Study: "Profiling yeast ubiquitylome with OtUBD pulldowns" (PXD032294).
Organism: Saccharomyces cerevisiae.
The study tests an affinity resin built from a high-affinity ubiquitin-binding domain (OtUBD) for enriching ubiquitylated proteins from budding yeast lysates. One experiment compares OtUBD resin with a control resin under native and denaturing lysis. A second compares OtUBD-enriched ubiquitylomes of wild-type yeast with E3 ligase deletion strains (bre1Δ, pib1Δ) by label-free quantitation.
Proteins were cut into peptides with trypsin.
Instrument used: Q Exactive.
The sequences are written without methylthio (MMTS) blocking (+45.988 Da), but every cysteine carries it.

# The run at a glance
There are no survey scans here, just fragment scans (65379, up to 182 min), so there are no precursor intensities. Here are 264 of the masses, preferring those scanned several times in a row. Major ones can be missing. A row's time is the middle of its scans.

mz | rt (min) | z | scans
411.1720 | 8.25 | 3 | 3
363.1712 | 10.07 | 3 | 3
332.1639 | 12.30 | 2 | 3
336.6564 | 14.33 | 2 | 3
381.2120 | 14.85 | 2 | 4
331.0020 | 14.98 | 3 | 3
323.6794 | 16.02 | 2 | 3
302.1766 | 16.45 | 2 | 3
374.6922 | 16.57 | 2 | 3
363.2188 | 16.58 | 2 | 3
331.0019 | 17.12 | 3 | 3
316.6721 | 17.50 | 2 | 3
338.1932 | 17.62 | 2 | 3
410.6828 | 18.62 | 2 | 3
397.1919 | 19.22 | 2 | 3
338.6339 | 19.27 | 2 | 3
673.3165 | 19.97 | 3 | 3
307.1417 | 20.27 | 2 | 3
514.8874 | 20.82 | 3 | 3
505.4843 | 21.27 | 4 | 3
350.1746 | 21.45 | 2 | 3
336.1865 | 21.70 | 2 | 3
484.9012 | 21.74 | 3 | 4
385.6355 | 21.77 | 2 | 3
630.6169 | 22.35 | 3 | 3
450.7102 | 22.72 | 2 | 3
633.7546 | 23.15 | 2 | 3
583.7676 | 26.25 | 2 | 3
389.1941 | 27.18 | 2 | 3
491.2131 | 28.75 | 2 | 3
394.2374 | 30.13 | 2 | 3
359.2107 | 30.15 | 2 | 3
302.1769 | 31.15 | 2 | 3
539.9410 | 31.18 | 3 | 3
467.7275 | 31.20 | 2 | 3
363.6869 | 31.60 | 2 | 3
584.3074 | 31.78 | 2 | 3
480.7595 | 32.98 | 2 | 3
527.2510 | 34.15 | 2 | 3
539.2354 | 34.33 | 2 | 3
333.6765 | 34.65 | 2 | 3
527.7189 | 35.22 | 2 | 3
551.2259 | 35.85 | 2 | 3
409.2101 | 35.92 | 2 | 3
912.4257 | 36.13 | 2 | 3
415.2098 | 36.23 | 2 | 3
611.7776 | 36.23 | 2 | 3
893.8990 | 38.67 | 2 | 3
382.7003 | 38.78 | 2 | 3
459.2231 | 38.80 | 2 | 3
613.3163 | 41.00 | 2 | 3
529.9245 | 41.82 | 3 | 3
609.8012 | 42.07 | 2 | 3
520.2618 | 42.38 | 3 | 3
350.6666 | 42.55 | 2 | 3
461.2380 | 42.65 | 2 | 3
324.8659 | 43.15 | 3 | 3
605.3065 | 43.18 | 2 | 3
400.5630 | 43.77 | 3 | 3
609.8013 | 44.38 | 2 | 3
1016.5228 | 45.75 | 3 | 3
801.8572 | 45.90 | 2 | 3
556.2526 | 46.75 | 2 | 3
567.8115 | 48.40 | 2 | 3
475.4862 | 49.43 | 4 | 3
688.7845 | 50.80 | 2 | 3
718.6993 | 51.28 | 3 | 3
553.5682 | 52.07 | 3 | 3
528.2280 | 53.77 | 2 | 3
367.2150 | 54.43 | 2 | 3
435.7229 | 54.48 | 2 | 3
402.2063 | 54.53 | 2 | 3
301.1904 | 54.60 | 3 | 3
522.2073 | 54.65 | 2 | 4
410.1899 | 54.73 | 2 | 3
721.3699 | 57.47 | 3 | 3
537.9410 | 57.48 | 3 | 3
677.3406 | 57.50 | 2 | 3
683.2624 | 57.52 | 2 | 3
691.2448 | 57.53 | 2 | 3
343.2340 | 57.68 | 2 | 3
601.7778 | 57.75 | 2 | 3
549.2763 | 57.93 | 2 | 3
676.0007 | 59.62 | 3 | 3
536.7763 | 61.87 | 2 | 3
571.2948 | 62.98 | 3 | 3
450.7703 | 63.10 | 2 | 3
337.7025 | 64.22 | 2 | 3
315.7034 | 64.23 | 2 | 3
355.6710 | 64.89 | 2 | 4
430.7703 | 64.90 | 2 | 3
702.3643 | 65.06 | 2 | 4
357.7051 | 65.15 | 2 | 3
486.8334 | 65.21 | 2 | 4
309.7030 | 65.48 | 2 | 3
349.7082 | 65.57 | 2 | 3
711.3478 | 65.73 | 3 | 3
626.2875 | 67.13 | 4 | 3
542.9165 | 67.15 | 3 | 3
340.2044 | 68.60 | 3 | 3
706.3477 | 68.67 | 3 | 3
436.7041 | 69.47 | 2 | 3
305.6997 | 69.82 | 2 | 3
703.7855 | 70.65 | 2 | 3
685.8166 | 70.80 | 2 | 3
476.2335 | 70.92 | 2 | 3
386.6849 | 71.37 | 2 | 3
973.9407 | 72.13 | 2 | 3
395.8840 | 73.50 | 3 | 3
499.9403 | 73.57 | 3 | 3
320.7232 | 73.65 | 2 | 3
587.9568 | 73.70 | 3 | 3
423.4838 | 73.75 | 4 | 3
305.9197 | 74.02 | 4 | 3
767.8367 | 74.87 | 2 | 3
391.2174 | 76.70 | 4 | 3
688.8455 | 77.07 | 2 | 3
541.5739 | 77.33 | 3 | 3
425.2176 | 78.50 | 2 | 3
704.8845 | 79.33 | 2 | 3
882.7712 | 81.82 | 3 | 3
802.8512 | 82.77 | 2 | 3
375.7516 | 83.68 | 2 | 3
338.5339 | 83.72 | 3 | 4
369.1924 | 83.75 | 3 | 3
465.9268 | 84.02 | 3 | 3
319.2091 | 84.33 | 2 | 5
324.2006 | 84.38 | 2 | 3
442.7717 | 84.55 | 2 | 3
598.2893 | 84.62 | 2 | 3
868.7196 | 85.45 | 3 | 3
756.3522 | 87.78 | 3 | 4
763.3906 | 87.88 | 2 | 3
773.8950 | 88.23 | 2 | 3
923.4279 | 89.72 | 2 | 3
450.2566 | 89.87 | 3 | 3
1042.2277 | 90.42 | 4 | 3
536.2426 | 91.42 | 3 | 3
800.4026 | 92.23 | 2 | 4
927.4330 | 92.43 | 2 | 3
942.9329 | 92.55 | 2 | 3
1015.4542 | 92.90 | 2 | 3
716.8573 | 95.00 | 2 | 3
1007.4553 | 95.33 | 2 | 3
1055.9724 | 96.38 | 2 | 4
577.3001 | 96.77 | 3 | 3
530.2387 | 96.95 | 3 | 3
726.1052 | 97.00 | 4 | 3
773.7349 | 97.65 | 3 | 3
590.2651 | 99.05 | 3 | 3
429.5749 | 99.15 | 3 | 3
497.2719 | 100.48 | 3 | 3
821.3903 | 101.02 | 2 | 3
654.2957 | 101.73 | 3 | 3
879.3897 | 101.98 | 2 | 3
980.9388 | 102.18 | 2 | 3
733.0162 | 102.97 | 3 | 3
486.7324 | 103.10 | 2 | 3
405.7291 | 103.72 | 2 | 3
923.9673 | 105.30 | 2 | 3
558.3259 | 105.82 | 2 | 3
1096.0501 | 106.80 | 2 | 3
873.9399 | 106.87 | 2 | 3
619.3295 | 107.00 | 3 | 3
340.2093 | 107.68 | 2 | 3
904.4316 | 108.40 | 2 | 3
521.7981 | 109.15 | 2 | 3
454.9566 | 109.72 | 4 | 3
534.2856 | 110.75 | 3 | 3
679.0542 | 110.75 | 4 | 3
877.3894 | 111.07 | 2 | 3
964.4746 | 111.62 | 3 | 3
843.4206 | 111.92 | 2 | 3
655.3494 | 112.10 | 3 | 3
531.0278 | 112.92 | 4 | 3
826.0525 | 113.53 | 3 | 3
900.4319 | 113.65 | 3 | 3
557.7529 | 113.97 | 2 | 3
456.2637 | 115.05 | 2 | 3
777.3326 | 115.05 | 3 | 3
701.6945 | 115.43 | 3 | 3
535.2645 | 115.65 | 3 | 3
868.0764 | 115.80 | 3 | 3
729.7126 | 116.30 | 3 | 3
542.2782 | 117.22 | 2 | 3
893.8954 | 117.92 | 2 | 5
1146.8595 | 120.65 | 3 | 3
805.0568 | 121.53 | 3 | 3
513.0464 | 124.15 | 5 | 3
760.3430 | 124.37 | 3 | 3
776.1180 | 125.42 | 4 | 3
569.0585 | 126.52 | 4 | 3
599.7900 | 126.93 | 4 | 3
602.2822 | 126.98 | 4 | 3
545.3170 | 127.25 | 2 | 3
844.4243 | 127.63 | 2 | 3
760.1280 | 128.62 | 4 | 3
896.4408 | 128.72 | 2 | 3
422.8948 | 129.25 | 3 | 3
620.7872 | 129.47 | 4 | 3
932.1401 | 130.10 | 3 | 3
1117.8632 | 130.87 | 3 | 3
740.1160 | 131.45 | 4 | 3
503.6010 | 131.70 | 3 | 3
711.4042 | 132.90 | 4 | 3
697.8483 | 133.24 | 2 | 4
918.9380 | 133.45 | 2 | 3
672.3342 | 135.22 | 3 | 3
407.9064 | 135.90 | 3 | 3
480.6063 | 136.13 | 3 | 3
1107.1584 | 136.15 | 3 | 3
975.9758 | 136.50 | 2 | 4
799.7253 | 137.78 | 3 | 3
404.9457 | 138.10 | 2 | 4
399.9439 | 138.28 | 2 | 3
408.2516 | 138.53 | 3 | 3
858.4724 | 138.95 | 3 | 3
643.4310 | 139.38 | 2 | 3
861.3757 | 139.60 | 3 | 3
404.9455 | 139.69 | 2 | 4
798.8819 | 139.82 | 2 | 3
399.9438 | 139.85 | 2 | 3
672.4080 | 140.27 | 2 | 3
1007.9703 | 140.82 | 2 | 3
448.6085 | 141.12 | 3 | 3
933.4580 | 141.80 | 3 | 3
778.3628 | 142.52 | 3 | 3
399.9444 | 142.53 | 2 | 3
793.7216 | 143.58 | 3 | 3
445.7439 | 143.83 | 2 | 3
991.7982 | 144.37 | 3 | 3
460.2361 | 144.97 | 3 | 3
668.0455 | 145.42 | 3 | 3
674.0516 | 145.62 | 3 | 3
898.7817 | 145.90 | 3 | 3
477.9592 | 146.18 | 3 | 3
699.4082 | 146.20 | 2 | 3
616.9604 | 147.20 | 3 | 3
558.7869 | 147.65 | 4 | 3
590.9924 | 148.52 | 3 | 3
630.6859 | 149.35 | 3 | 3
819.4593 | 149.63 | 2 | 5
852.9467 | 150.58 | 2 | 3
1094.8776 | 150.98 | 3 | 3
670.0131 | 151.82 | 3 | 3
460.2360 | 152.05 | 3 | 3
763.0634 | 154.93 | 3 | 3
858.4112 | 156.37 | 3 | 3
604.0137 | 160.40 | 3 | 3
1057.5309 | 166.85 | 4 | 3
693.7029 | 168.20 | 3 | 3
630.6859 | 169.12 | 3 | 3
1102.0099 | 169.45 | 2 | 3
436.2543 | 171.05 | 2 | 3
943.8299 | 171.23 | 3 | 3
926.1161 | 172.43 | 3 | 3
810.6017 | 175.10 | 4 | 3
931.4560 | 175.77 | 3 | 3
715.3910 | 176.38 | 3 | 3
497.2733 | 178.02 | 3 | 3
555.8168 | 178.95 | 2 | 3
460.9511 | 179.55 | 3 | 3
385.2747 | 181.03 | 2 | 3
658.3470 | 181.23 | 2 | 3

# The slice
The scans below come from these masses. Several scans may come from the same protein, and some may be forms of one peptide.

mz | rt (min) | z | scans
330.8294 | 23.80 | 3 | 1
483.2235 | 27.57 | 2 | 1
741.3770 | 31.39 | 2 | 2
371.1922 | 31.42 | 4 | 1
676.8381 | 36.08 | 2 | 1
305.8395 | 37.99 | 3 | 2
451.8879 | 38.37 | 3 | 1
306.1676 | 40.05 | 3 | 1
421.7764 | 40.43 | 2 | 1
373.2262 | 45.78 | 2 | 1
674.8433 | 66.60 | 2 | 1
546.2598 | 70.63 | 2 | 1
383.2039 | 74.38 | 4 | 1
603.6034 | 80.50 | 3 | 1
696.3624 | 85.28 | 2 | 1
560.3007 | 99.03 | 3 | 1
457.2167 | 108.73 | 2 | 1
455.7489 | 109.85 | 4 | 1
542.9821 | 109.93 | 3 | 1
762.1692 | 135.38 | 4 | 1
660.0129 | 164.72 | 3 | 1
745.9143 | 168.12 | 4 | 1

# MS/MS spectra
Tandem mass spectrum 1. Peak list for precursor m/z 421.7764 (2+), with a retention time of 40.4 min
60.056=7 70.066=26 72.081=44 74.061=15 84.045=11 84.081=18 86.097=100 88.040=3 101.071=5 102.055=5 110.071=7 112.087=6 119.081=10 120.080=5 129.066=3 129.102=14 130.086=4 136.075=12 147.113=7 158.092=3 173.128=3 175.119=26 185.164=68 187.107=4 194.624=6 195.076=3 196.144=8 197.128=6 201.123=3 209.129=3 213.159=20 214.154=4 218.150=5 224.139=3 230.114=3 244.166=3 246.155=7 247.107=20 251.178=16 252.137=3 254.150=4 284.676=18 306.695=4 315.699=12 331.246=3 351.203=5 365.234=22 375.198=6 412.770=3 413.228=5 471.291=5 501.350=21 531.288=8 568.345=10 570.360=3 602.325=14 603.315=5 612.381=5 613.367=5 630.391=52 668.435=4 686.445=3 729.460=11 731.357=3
Annotation:
175.119 y1 +R
331.246 y2 +K[+28.0313]
501.350 y4 +GL
251.178 y4²⁺
630.391 y5 +E
315.699 y5²⁺
729.460 y6 +V
365.234 y6²⁺
213.159 b2 +LV
668.435 b6
158.092 y1-NH3
612.381 y5-H2O
613.367 y5-NH3
306.695 y5-H2O²⁺
185.164 a2
412.770 precursor-H2O²⁺
72.081 imm. V
84.045 imm. E-H2O
86.097 imm. L/I
102.055 imm. E
112.087 imm. R-NH3
First choice: LVEGLK[+28.0313]R, 90%
Protein: Elongation factor 2 (EFT1, P32324)

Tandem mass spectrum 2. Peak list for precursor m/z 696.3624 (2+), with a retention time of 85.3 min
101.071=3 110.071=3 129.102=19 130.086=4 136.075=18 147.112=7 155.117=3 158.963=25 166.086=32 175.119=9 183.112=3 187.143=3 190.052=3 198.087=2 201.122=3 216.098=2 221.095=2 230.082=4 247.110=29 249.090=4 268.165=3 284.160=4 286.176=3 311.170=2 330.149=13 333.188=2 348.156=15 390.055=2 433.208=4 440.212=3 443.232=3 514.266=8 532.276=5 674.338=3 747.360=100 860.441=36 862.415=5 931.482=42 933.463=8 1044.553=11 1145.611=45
Annotation:
175.119 y1 +R
333.188 y3 +SA
747.360 y7
860.441 y8 +L
931.482 y9 +A
1044.553 y10 +L
1145.611 y11 +T
247.110 b2 +VM[+15.9949]
348.156 b3 +T
532.276 b5 +LA
183.112 b2-CH4SO
284.160 b3-CH4SO
330.149 b3-H2O
443.232 b4-H2O
514.266 b5-H2O
221.095 internal M[+15.9949]T-CO
249.090 internal M[+15.9949]T
268.165 internal TLA-H2O
286.176 internal TLA
433.208 internal M[+15.9949]TLA
First choice: VM[+15.9949]TLALPTSESAR, 99%
Protein: SED5-binding protein 2 (SFB2, P53953)

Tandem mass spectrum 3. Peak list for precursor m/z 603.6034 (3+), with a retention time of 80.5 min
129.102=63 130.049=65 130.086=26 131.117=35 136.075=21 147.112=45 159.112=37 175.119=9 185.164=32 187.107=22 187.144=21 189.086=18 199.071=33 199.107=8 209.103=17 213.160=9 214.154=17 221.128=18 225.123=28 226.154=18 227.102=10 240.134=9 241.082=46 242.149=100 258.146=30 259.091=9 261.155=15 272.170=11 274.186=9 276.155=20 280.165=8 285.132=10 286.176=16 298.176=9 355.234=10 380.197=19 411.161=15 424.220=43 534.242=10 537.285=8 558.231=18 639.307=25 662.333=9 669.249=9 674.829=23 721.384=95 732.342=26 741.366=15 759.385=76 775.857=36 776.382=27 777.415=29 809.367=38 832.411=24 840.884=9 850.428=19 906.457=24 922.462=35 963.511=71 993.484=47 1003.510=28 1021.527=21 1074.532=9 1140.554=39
Annotation: no ion series assigned
First choice: no confident match

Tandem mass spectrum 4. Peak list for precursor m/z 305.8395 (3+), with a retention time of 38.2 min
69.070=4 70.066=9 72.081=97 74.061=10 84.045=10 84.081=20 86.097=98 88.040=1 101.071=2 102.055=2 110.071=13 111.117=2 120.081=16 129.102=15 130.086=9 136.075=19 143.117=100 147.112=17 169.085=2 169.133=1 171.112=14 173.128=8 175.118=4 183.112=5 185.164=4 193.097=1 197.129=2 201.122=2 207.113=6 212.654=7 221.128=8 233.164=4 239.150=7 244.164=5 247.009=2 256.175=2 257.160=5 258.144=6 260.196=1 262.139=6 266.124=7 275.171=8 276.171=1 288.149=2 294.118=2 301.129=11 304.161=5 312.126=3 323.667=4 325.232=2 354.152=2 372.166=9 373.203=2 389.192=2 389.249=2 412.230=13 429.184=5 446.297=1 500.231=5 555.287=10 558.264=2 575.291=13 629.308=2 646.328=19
Annotation:
147.112 y1 +K
74.061 y1²⁺
275.171 y2 +Q
412.230 y3 +H
575.291 y4 +Y
288.149 y4²⁺
646.328 y5 +A
323.667 y5²⁺
373.203 y6²⁺ +V
171.112 b2 +GL
129.102 y1-H2O
130.086 y1-NH3
257.160 y2-H2O
258.144 y2-NH3
558.264 y4-NH3
629.308 y5-NH3
143.117 a2
266.124 internal HQ
301.129 internal YH
372.166 internal AYH
429.184 internal YHQ
72.081 imm. V
84.045 imm. Q-NH3
84.081 imm. K-NH3
86.097 imm. L/I
101.071 imm. Q
110.071 imm. H
136.075 imm. Y
First choice: GLVAYHQK, 99%
Protein: Small ribosomal subunit protein uS9A (RPS16A, P0CX51)

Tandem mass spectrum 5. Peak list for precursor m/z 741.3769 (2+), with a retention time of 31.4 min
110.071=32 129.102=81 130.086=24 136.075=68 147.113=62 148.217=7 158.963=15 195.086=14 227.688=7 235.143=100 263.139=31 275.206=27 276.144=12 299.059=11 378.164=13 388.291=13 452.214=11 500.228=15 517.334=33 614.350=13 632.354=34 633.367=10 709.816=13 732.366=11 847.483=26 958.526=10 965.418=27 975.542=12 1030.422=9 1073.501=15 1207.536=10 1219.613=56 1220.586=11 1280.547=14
Annotation:
147.113 y1 +K
275.206 y2 +K
388.291 y3 +L
517.334 y4 +E
632.354 y5 +N[+0.9840]
847.483 y7 +SK
975.542 y8 +Q
1219.613 y10 +DE
263.139 b2 +YV
378.164 b3 +D
965.418 b8
1207.536 b10 +EL
129.102 y1-H2O
130.086 y1-NH3
614.350 y5-H2O
958.526 y8-NH3
235.143 a2
732.366 precursor-H2O²⁺
136.075 imm. Y
First choice: YVDEQSKN[+0.9840]ELKK, 99%
Protein: Small ribosomal subunit protein uS9A (RPS16A, P0CX51)

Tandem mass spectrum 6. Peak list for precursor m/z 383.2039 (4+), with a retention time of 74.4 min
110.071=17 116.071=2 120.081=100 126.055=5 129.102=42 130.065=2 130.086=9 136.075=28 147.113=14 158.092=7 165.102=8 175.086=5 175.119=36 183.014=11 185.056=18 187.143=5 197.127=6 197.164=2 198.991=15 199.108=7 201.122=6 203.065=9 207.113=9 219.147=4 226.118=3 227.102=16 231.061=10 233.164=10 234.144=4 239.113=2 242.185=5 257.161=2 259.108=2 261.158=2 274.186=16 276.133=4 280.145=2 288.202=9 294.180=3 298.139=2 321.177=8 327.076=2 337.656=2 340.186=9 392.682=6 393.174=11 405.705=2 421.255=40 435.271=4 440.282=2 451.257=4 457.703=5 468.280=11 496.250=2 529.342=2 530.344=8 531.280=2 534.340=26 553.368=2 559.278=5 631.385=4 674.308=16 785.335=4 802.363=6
Annotation:
147.113 y1 +K
234.144 y2 +S
321.177 y3 +S
559.278 y5 +TH
280.145 y5²⁺
674.308 y6 +D
337.656 y6²⁺
802.363 y7 +Q
242.185 b2 +KI
468.280 b4 +PE
129.102 y1-H2O
130.086 y1-NH3
785.335 y7-NH3
392.682 y7-H2O²⁺
393.174 y7-NH3²⁺
451.257 b4-NH3
440.282 a4
340.186 internal IPE
110.071 imm. H
120.081 imm. F
First choice: KIPEIFQDTHSSK, 99%
Protein: SED5-binding protein 2 (SFB2, P53953)

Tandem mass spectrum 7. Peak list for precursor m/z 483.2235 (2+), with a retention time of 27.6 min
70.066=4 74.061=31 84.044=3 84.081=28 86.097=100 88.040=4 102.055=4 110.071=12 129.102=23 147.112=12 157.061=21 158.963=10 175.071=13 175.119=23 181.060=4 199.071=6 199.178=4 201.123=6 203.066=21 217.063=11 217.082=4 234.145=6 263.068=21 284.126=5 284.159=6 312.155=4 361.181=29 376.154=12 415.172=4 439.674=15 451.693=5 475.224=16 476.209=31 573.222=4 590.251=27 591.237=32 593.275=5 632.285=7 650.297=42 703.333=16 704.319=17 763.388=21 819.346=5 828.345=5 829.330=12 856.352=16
Annotation:
147.112 y1 +K
234.145 y2 +S
593.275 y5 +TEE
650.297 y6 +G
763.388 y7 +L
203.066 b2 +SD
819.346 b8
129.102 y1-H2O
632.285 y6-H2O
175.071 a2
74.061 imm. T
84.044 imm. E-H2O
84.081 imm. K-NH3
86.097 imm. L/I
88.040 imm. D
102.055 imm. E
First choice: SDLGTEESK, 99%
Protein: Guanine nucleotide exchange factor subunit RIC1 (RIC1, P40395)
Probable co-eluting peptide: M[+15.9949]DLDNGER (2+, m/z 483.20): y1 175.119, b2 263.068, y3 361.181, b3 376.154, y4 475.224, y5 590.251, y6 703.333

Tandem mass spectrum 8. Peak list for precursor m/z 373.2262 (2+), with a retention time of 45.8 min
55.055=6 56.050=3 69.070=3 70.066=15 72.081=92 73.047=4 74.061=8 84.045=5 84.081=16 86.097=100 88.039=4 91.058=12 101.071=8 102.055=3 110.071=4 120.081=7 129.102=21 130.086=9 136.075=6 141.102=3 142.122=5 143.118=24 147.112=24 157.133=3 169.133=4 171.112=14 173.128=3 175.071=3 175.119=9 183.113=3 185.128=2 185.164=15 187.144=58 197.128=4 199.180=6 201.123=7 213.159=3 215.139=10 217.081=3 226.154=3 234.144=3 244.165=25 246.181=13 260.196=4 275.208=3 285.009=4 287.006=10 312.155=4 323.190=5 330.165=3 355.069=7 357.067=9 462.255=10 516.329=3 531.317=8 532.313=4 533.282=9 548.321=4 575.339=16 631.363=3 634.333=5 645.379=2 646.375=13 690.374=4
Annotation:
147.112 y1 +K
246.181 y2 +V
462.255 y4 +SE
575.339 y5 +I
646.375 y6 +A
171.112 b2 +VA
129.102 y1-H2O
130.086 y1-NH3
143.118 a2
157.133 internal AI-CO
173.128 internal IS-CO
183.113 internal IS-H2O
185.128 internal AI
201.123 internal IS
217.081 internal SE
312.155 internal ISE-H2O
330.165 internal ISE
72.081 imm. V
84.045 imm. E-H2O
84.081 imm. K-NH3
86.097 imm. L/I
102.055 imm. E
First choice: VAISEVK, 98%
Protein: RuvB-like protein 1 (RVB1, Q03940)

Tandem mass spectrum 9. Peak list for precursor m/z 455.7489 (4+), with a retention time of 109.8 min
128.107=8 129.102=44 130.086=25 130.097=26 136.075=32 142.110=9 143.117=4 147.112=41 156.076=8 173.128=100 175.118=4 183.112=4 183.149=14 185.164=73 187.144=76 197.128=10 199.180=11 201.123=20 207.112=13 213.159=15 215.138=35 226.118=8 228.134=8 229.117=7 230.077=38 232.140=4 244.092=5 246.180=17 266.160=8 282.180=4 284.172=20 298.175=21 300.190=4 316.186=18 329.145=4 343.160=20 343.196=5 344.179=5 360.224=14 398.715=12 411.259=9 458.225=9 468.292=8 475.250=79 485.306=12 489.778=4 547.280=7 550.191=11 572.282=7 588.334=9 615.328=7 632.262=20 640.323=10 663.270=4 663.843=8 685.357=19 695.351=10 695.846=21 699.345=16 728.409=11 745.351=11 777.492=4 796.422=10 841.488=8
Annotation:
147.112 y1 +K
284.172 y2 +H
468.292 y4 +AL
615.328 y5 +M[+15.9949]
728.409 y6 +I
841.488 y7 +L
489.778 y8²⁺ +H
640.323 y11²⁺ +GDE
213.159 b2 +VI
300.190 b3 +S
129.102 y1-H2O
130.086 y1-NH3
266.160 y2-H2O
777.492 y7-CH4SO
695.351 y12-H2O²⁺
695.846 y12-NH3²⁺
282.180 b3-H2O
185.164 a2
First choice: VISIQGDEHLIM[+15.9949]ALHK, 99%
Protein: Protein SDS23 (SDS23, P53172)

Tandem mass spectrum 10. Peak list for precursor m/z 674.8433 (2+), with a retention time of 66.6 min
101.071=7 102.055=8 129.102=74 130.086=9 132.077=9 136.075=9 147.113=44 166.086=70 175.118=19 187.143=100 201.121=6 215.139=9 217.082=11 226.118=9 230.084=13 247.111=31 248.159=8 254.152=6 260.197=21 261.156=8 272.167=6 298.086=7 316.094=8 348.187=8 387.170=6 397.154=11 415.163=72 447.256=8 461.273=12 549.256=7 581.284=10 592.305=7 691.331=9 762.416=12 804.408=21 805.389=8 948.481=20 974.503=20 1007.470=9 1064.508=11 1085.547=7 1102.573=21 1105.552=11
Annotation:
147.113 y1 +K
261.156 y2 +N
447.256 y4 +SV
691.331 y6 +DE
804.408 y7 +I
1102.573 y10 +QGL
247.111 b2 +VM[+15.9949]
129.102 y1-H2O
130.086 y1-NH3
1085.547 y10-NH3
415.163 b4-NH3
101.071 imm. Q
102.055 imm. E
First choice: VM[+15.9949]QGLIDESVNK, 99%
Protein: tRNA-dihydrouridine(16/17) synthase [NAD(P)(+)] (DUS1, P53759)

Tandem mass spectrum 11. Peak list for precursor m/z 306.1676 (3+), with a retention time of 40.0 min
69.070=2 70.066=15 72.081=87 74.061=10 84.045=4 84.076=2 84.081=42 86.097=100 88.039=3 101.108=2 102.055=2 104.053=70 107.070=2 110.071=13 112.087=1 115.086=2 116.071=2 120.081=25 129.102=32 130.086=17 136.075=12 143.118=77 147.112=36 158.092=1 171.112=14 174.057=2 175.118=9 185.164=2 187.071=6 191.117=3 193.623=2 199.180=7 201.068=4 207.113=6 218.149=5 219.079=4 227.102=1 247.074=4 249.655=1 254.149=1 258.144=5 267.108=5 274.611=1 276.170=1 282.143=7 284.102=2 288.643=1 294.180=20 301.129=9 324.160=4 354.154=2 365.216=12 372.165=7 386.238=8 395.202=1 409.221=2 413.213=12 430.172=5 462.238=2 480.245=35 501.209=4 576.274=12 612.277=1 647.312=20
Relative to scan 4, this peptide measures about 0.98 Da heavier. The peaks in common include scan 4's b2, y1 and y1²⁺. Shifted by that mass, divided by the ion's charge: scan 4's y3 to 413.213, y4 to 576.274, y4²⁺ to 288.643, y5 to 647.312, y5²⁺ to 324.160.
Annotation:
147.112 y1 +K
74.061 y1²⁺
413.213 y3 +HQ[+0.9840]
207.113 y3²⁺
576.274 y4 +Y
288.643 y4²⁺
647.312 y5 +A
324.160 y5²⁺
171.112 b2 +GL
129.102 y1-H2O
130.086 y1-NH3
258.144 y2-H2O
395.202 y3-H2O
143.118 a2
267.108 internal HQ[+0.9840]
301.129 internal YH
372.165 internal AYH
430.172 internal YHQ[+0.9840]
501.209 internal AYHQ[+0.9840]
72.081 imm. V
84.081 imm. K-NH3
86.097 imm. L/I
101.108 imm. K
110.071 imm. H
136.075 imm. Y
First choice: GLVAYHQ[+0.9840]K, 98%
Protein: Small ribosomal subunit protein uS9A (RPS16A, P0CX51)

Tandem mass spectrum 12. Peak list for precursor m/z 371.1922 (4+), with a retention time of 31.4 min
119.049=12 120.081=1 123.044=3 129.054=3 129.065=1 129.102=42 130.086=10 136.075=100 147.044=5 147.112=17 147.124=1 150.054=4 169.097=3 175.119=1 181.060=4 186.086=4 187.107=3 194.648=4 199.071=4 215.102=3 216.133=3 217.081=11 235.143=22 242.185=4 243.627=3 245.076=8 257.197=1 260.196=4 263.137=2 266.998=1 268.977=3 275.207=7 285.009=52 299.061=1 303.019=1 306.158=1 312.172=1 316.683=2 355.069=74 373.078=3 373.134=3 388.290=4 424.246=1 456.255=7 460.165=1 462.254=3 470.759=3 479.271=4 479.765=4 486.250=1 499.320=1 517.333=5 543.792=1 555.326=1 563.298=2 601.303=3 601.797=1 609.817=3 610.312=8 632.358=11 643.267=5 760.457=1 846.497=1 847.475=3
The same neutral mass as scan 5, at another charge and at about the same time. The peaks in common include scan 5's b2, y1, y2, y3, y4, y5 and y7.
Annotation:
147.112 y1 +K
275.207 y2 +K
388.290 y3 +L
194.648 y3²⁺
517.333 y4 +E
632.358 y5 +N[+0.9840]
316.683 y5²⁺
760.457 y6 +K
847.475 y7 +S
424.246 y7²⁺
610.312 y10²⁺ +DEQ
263.137 b2 +YV
129.102 y1-H2O
130.086 y1-NH3
257.197 y2-H2O
499.320 y4-H2O
479.271 y8-H2O²⁺
479.765 y8-NH3²⁺
543.792 y9-H2O²⁺
601.303 y10-H2O²⁺
601.797 y10-NH3²⁺
235.143 a2
187.107 internal VD-CO
215.102 internal VD
216.133 internal SK
217.081 internal DE-CO
242.185 internal LK
245.076 internal DE
373.134 internal DEQ
460.165 internal DEQS
486.250 internal KN[+0.9840]EL
136.075 imm. Y
First choice: YVDEQSKN[+0.9840]ELKK, 99%
Protein: Small ribosomal subunit protein uS9A (RPS16A, P0CX51)

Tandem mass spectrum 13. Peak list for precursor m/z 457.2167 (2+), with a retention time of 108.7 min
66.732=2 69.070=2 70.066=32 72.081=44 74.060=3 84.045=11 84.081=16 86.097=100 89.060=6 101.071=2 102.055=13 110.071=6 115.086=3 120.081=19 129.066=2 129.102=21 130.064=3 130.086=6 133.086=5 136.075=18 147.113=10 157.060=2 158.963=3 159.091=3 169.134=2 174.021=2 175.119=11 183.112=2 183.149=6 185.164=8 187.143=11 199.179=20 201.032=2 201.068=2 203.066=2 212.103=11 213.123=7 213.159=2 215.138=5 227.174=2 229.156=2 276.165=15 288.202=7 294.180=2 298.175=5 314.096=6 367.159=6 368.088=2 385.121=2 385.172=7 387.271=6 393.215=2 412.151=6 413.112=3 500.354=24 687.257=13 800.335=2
Annotation:
175.119 y1 +R
276.165 y2 +T
687.257 y5 +CFD
800.335 y6 +I
227.174 b2 +II
199.179 a2
74.060 imm. T
86.097 imm. L/I
120.081 imm. F
First choice: IICFDTR, 35%
Protein: Guanine nucleotide exchange factor subunit RIC1 (RIC1, P40395), if the peptide is right

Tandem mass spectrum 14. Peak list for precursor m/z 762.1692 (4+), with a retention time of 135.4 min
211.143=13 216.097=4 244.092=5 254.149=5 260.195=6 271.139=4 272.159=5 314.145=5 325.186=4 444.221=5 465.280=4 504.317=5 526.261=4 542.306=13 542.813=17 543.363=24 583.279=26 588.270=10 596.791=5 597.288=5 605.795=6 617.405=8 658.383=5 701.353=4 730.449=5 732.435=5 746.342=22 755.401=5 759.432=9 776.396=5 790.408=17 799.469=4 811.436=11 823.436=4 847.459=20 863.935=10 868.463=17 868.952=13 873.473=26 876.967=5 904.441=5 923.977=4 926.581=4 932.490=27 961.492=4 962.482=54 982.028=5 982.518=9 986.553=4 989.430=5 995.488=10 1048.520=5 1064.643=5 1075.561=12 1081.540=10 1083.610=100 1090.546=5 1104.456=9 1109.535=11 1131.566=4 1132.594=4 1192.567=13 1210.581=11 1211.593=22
Annotation:
543.363 y5
658.383 y6 +D
759.432 y7 +T
873.473 y8 +N
986.553 y9 +L
1083.610 y10 +P
542.306 y10²⁺
926.581 b8
811.436 b14²⁺
868.463 b15²⁺ +N
932.490 b16²⁺ +Q
982.028 b17²⁺ +V
923.977 b16-NH3²⁺
325.186 internal QVP
First choice: AIVIRPYLHLQDSDNQVPLNTDGVIVR, 90%
Protein: SED5-binding protein 2 (SFB2, P53953)

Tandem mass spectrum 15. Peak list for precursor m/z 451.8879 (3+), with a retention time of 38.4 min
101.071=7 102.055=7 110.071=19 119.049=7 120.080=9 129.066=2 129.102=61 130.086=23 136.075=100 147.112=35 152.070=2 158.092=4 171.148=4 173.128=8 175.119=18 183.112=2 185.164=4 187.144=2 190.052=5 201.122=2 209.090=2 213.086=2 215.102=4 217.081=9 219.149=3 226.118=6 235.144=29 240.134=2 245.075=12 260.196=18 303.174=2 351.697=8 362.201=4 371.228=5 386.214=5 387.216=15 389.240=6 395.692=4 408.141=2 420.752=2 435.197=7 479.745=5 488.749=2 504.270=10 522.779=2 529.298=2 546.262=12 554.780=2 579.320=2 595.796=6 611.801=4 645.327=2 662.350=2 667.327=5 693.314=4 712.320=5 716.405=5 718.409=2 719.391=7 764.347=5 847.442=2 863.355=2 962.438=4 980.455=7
Compared with scan 5, this peptide measures about 128.10 Da lighter. Shared peaks include that scan's y1. Moved by the same mass: that scan's y3 to 260.196 (y2 here), y4 to 389.240 (y3 here), y5 to 504.270 (y4 here), y7 to 719.391 (y6 here), y8 to 847.442 (y7 here).
Annotation:
147.112 y1 +K
260.196 y2 +L
389.240 y3 +E
504.270 y4 +N[+0.9840]
719.391 y6 +SK
847.442 y7 +Q
488.749 y8²⁺ +E
546.262 y9²⁺ +D
595.796 y10²⁺ +V
129.102 y1-H2O
130.086 y1-NH3
371.228 y3-H2O
479.745 y8-H2O²⁺
235.144 a2
215.102 internal VD
217.081 internal DE-CO
245.075 internal DE
101.071 imm. Q
102.055 imm. E
136.075 imm. Y
First choice: YVDEQSKN[+0.9840]ELK, 99%
Protein: Small ribosomal subunit protein uS9A (RPS16A, P0CX51)

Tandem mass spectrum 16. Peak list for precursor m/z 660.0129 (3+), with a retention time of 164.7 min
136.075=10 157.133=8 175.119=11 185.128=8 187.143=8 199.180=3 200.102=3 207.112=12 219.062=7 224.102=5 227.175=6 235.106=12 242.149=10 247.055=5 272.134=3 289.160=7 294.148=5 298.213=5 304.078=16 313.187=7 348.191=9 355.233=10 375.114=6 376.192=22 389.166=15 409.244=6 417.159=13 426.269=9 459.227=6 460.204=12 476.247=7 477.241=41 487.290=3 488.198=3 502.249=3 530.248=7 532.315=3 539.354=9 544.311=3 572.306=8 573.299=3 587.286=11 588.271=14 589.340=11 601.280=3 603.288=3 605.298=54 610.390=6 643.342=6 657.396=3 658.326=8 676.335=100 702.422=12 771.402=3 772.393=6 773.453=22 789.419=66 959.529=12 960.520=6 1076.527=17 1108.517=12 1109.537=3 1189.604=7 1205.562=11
Annotation:
175.119 y1 +R
289.160 y2 +N
376.192 y3 +S
477.241 y4 +T
605.298 y5 +Q
676.335 y6 +A
789.419 y7 +L
959.529 y9 +GI
1108.517 y10 +C
1205.562 y11 +P
603.288 y11²⁺
235.106 b2 +YA
348.191 b3 +L
476.247 b4 +Q
589.340 b5 +L
702.422 b6 +L
773.453 b7 +A
1076.527 b10 +PCG
1189.604 b11 +I
272.134 y2-NH3
587.286 y5-H2O
588.271 y5-NH3
294.148 y5-H2O²⁺
658.326 y6-H2O
771.402 y7-H2O
772.393 y7-NH3
459.227 b4-NH3
572.306 b5-NH3
207.112 a2
157.133 internal AL-CO
185.128 internal AL
199.180 internal LL-CO
200.102 internal AQ
219.062 internal PC-CO
227.175 internal LL
242.149 internal LQ
247.055 internal PC
298.213 internal LLA
304.078 internal PCG
313.187 internal ALQ
355.233 internal LQL
375.114 internal APCG
417.159 internal PCGI
426.269 internal ALQL
530.248 internal PCGIL
601.280 internal PCGILA
136.075 imm. Y
First choice: YALQLLAPCGILAQTSNR, 99%
Protein: RuvB-like protein 1 (RVB1, Q03940)

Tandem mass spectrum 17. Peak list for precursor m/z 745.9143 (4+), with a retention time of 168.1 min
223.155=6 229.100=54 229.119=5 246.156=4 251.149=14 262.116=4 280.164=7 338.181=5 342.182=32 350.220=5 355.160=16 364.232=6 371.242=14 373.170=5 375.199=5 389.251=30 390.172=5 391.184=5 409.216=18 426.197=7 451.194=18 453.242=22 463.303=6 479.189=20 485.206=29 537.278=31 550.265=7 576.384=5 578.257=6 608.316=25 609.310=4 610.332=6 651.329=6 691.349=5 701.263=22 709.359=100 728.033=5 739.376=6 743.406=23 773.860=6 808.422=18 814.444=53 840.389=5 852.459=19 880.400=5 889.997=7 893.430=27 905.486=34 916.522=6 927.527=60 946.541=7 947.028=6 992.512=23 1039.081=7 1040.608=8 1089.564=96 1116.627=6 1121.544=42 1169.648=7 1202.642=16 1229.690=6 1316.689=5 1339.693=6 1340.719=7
Annotation:
338.181 y2 +YR
409.216 y3 +A
537.278 y4 +Q
608.316 y5 +A
709.359 y6 +T
808.422 y7 +V
905.486 y8 +P
453.242 y8²⁺
992.512 y9 +S
1089.564 y10 +P
1202.642 y11 +L
1339.693 y12 +H
389.251 b3 +KFL
743.406 b7
814.444 b8 +A
927.527 b9 +L
1040.608 b10 +L
1169.648 b11 +E
1316.689 b12 +M[+15.9949]
889.997 b16²⁺
946.541 b17²⁺ +L
691.349 y6-H2O
371.242 b3-H2O
223.155 internal LH-CO
251.149 internal LH
350.220 internal VLH
355.160 internal PAAD
364.232 internal LHL
426.197 internal PAADA
463.303 internal IVLH
First choice: KFLPAADALLEM[+15.9949]IVLHLPSPVTAQAYR, 99%
Protein: Elongation factor 2 (EFT1, P32324)

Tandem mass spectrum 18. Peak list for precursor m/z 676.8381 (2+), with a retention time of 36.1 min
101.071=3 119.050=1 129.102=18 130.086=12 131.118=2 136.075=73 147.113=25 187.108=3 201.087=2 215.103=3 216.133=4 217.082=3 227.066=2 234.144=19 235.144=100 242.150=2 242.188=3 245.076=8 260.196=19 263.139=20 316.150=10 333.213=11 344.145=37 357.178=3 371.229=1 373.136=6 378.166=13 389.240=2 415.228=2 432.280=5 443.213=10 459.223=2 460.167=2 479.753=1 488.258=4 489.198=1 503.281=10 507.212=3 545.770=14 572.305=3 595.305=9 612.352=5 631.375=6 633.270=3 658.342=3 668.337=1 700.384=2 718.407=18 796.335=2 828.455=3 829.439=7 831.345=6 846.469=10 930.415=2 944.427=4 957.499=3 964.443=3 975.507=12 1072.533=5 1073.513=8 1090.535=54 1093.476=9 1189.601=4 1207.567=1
Against scan 15, the neutral mass is about 0.98 Da lighter. Shared peaks include that scan's y1, y2 and y3. Shifted by that mass, divided by the ion's charge: scan 15's y4 to 503.281, y6 to 718.407, y7 to 846.469, y8²⁺ to 488.258, y9²⁺ to 545.770.
Annotation:
147.113 y1 +K
260.196 y2 +L
389.240 y3 +E
503.281 y4 +N
631.375 y5 +K
718.407 y6 +S
846.469 y7 +Q
975.507 y8 +E
488.258 y8²⁺
1090.535 y9 +D
545.770 y9²⁺
1189.601 y10 +V
595.305 y10²⁺
263.139 b2 +YV
378.166 b3 +D
507.212 b4 +E
964.443 b8
1093.476 b9 +E
129.102 y1-H2O
130.086 y1-NH3
242.188 y2-H2O
371.229 y3-H2O
828.455 y7-H2O
829.439 y7-NH3
957.499 y8-H2O
1072.533 y9-H2O
1073.513 y9-NH3
489.198 b4-H2O
235.144 a2
187.108 internal VD-CO
215.103 internal VD
216.133 internal SK
217.082 internal DE-CO
227.066 internal DE-H2O
245.076 internal DE
344.145 internal VDE
357.178 internal NEL
373.136 internal DEQ
460.167 internal DEQS
101.071 imm. Q
136.075 imm. Y
First choice: YVDEQSKNELK, 99%
Protein: Small ribosomal subunit protein uS9A (RPS16A, P0CX51)

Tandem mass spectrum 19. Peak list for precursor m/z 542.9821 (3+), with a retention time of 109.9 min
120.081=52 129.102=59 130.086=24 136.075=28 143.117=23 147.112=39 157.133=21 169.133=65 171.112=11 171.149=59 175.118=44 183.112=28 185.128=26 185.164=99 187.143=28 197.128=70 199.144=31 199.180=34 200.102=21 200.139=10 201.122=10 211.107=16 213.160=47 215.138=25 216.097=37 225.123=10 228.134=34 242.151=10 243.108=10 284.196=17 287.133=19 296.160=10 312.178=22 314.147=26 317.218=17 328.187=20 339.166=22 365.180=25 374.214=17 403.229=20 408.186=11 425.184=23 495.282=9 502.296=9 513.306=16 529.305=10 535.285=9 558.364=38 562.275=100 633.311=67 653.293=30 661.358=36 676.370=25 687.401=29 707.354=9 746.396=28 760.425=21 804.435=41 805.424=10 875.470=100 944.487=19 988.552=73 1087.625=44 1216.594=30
Annotation:
147.112 y1 +K
529.305 y4 +RPE
676.370 y5 +F
804.435 y6 +Q
875.470 y7 +A
988.552 y8 +L
1087.625 y9 +V
228.134 b2 +LN
129.102 y1-H2O
130.086 y1-NH3
211.107 b2-NH3
339.166 b3-NH3
200.139 a2
284.196 internal AIV
314.147 internal NQA
120.081 imm. F
First choice: LNQAIVLAQFRPEK, 99%
Protein: GDP-Man:Man(3)GlcNAc(2)-PP-Dol alpha-1,2-mannosyltransferase (ALG11, P53954)

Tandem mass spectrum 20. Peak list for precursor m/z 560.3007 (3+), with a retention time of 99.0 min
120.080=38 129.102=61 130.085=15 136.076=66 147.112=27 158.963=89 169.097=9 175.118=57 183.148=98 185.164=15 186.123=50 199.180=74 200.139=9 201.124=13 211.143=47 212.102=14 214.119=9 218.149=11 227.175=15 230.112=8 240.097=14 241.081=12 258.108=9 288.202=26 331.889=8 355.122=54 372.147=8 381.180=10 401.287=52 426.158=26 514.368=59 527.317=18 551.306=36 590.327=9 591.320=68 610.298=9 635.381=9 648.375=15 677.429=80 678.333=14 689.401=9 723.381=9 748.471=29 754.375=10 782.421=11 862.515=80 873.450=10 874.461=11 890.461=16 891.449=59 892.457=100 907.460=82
Annotation:
147.112 y1 +K
381.180 y3 +M[+15.9949]S
591.320 y5 +PI
754.375 y6 +Y
891.449 y7 +H
678.333 y11²⁺
211.143 b2 +IP
723.381 b12²⁺
129.102 y1-H2O
130.085 y1-NH3
527.317 y5-CH4SO
183.148 a2
136.076 imm. Y
First choice: IPIVTYTHYPIM[+15.9949]SK, 99%
Protein: GDP-Man:Man(3)GlcNAc(2)-PP-Dol alpha-1,2-mannosyltransferase (ALG11, P53954)

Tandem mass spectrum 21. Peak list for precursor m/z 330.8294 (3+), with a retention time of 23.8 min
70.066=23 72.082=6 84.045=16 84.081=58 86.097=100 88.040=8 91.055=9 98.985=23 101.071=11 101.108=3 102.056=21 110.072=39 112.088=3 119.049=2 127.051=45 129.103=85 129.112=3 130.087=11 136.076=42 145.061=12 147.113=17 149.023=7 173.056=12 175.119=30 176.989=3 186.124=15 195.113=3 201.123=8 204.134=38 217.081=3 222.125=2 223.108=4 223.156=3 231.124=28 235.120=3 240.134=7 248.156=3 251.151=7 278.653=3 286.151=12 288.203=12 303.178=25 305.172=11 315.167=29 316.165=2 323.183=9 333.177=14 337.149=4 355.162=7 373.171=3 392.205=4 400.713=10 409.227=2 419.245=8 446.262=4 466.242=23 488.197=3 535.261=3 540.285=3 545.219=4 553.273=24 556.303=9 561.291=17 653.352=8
Annotation:
147.113 y1 +K
204.134 y2 +G
333.177 y3 +E
446.262 y4 +L
561.291 y5 +D
173.056 b2 +GD
545.219 b5 +EKD
129.103 y1-H2O
130.087 y1-NH3
186.124 y2-H2O
315.167 y3-H2O
400.713 y7-H2O²⁺
145.061 a2
355.162 internal DEK-H2O
373.171 internal DEK
488.197 internal DEKD
84.045 imm. E-H2O
84.081 imm. K-NH3
86.097 imm. L/I
88.040 imm. D
101.108 imm. K
102.056 imm. E
First choice: GDEKDLEGK, 99%
Protein: Elongation factor 2 (EFT1, P32324)

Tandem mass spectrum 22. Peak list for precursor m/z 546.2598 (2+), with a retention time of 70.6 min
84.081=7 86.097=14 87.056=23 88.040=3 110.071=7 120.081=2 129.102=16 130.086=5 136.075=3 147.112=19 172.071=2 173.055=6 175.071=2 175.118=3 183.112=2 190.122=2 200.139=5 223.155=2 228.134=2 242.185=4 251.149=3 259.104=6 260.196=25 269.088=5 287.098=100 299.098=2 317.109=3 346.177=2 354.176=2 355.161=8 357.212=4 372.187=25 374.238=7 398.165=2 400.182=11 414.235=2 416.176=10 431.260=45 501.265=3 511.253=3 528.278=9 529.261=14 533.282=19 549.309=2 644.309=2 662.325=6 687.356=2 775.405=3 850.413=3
Annotation:
175.118 y1 +R
533.282 y4 +PNF
662.325 y5 +E
775.405 y6 +L
317.109 b3 +DSN
644.309 y5-H2O
299.098 b3-H2O
88.040 a1
175.071 a2
86.097 imm. L/I
87.056 imm. N
120.081 imm. F
First choice: DSNLEPNFR, 90%
Protein: MYG1 protein YER156C (YER156C, P40093)

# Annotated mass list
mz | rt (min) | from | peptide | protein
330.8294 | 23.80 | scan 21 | GDEKDLEGK | EFT1
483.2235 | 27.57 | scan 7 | SDLGTEESK | RIC1
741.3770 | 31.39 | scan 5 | YVDEQSKN[+0.9840]ELKK | RPS16A
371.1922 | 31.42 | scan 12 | YVDEQSKN[+0.9840]ELKK | RPS16A
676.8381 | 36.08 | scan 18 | YVDEQSKNELK | RPS16A
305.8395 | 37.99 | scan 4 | GLVAYHQK | RPS16A
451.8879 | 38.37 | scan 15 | YVDEQSKN[+0.9840]ELK | RPS16A
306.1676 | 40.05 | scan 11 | GLVAYHQ[+0.9840]K | RPS16A
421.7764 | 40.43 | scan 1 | LVEGLK[+28.0313]R | EFT1
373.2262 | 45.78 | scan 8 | VAISEVK | RVB1
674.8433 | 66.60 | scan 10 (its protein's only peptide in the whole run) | VM[+15.9949]QGLIDESVNK | DUS1 (rests on one peptide)
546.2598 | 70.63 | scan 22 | DSNLEPNFR | YER156C
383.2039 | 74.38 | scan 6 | KIPEIFQDTHSSK | SFB2
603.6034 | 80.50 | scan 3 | not assigned | -
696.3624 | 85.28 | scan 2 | VM[+15.9949]TLALPTSESAR | SFB2
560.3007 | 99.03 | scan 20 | IPIVTYTHYPIM[+15.9949]SK | ALG11
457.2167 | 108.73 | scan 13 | IICFDTR (only a guess) | RIC1, if the peptide is right
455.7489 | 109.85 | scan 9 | VISIQGDEHLIM[+15.9949]ALHK | SDS23
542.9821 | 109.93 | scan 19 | LNQAIVLAQFRPEK | ALG11
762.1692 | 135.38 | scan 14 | AIVIRPYLHLQDSDNQVPLNTDGVIVR | SFB2
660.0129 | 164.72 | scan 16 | YALQLLAPCGILAQTSNR | RVB1
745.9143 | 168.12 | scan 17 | KFLPAADALLEM[+15.9949]IVLHLPSPVTAQAYR | EFT1

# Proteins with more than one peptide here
- Scans 1, 17 and 21: 3 peptides of Elongation factor 2 (EFT1, P32324). These scans cover residues 309-317, 326-352 and 504-510 of its 842 residues.
- Scans 2, 6 and 14: 3 peptides of SED5-binding protein 2 (SFB2, P53953). These scans cover residues 137-163, 365-377 and 584-596 of its 876 residues.
- Scans 4, 5, 11, 12, 15 and 18: 3 peptides of Small ribosomal subunit protein uS9A (RPS16A, P0CX51). These scans cover residues 88-107 of its 143 residues.
- Scans 8 and 16: 2 peptides of RuvB-like protein 1 (RVB1, Q03940). These scans cover residues 2-8 and 414-431 of its 463 residues.
- Scans 19 and 20: 2 peptides of GDP-Man:Man(3)GlcNAc(2)-PP-Dol alpha-1,2-mannosyltransferase (ALG11, P53954). These scans cover residues 206-219 and 306-319 of its 548 residues.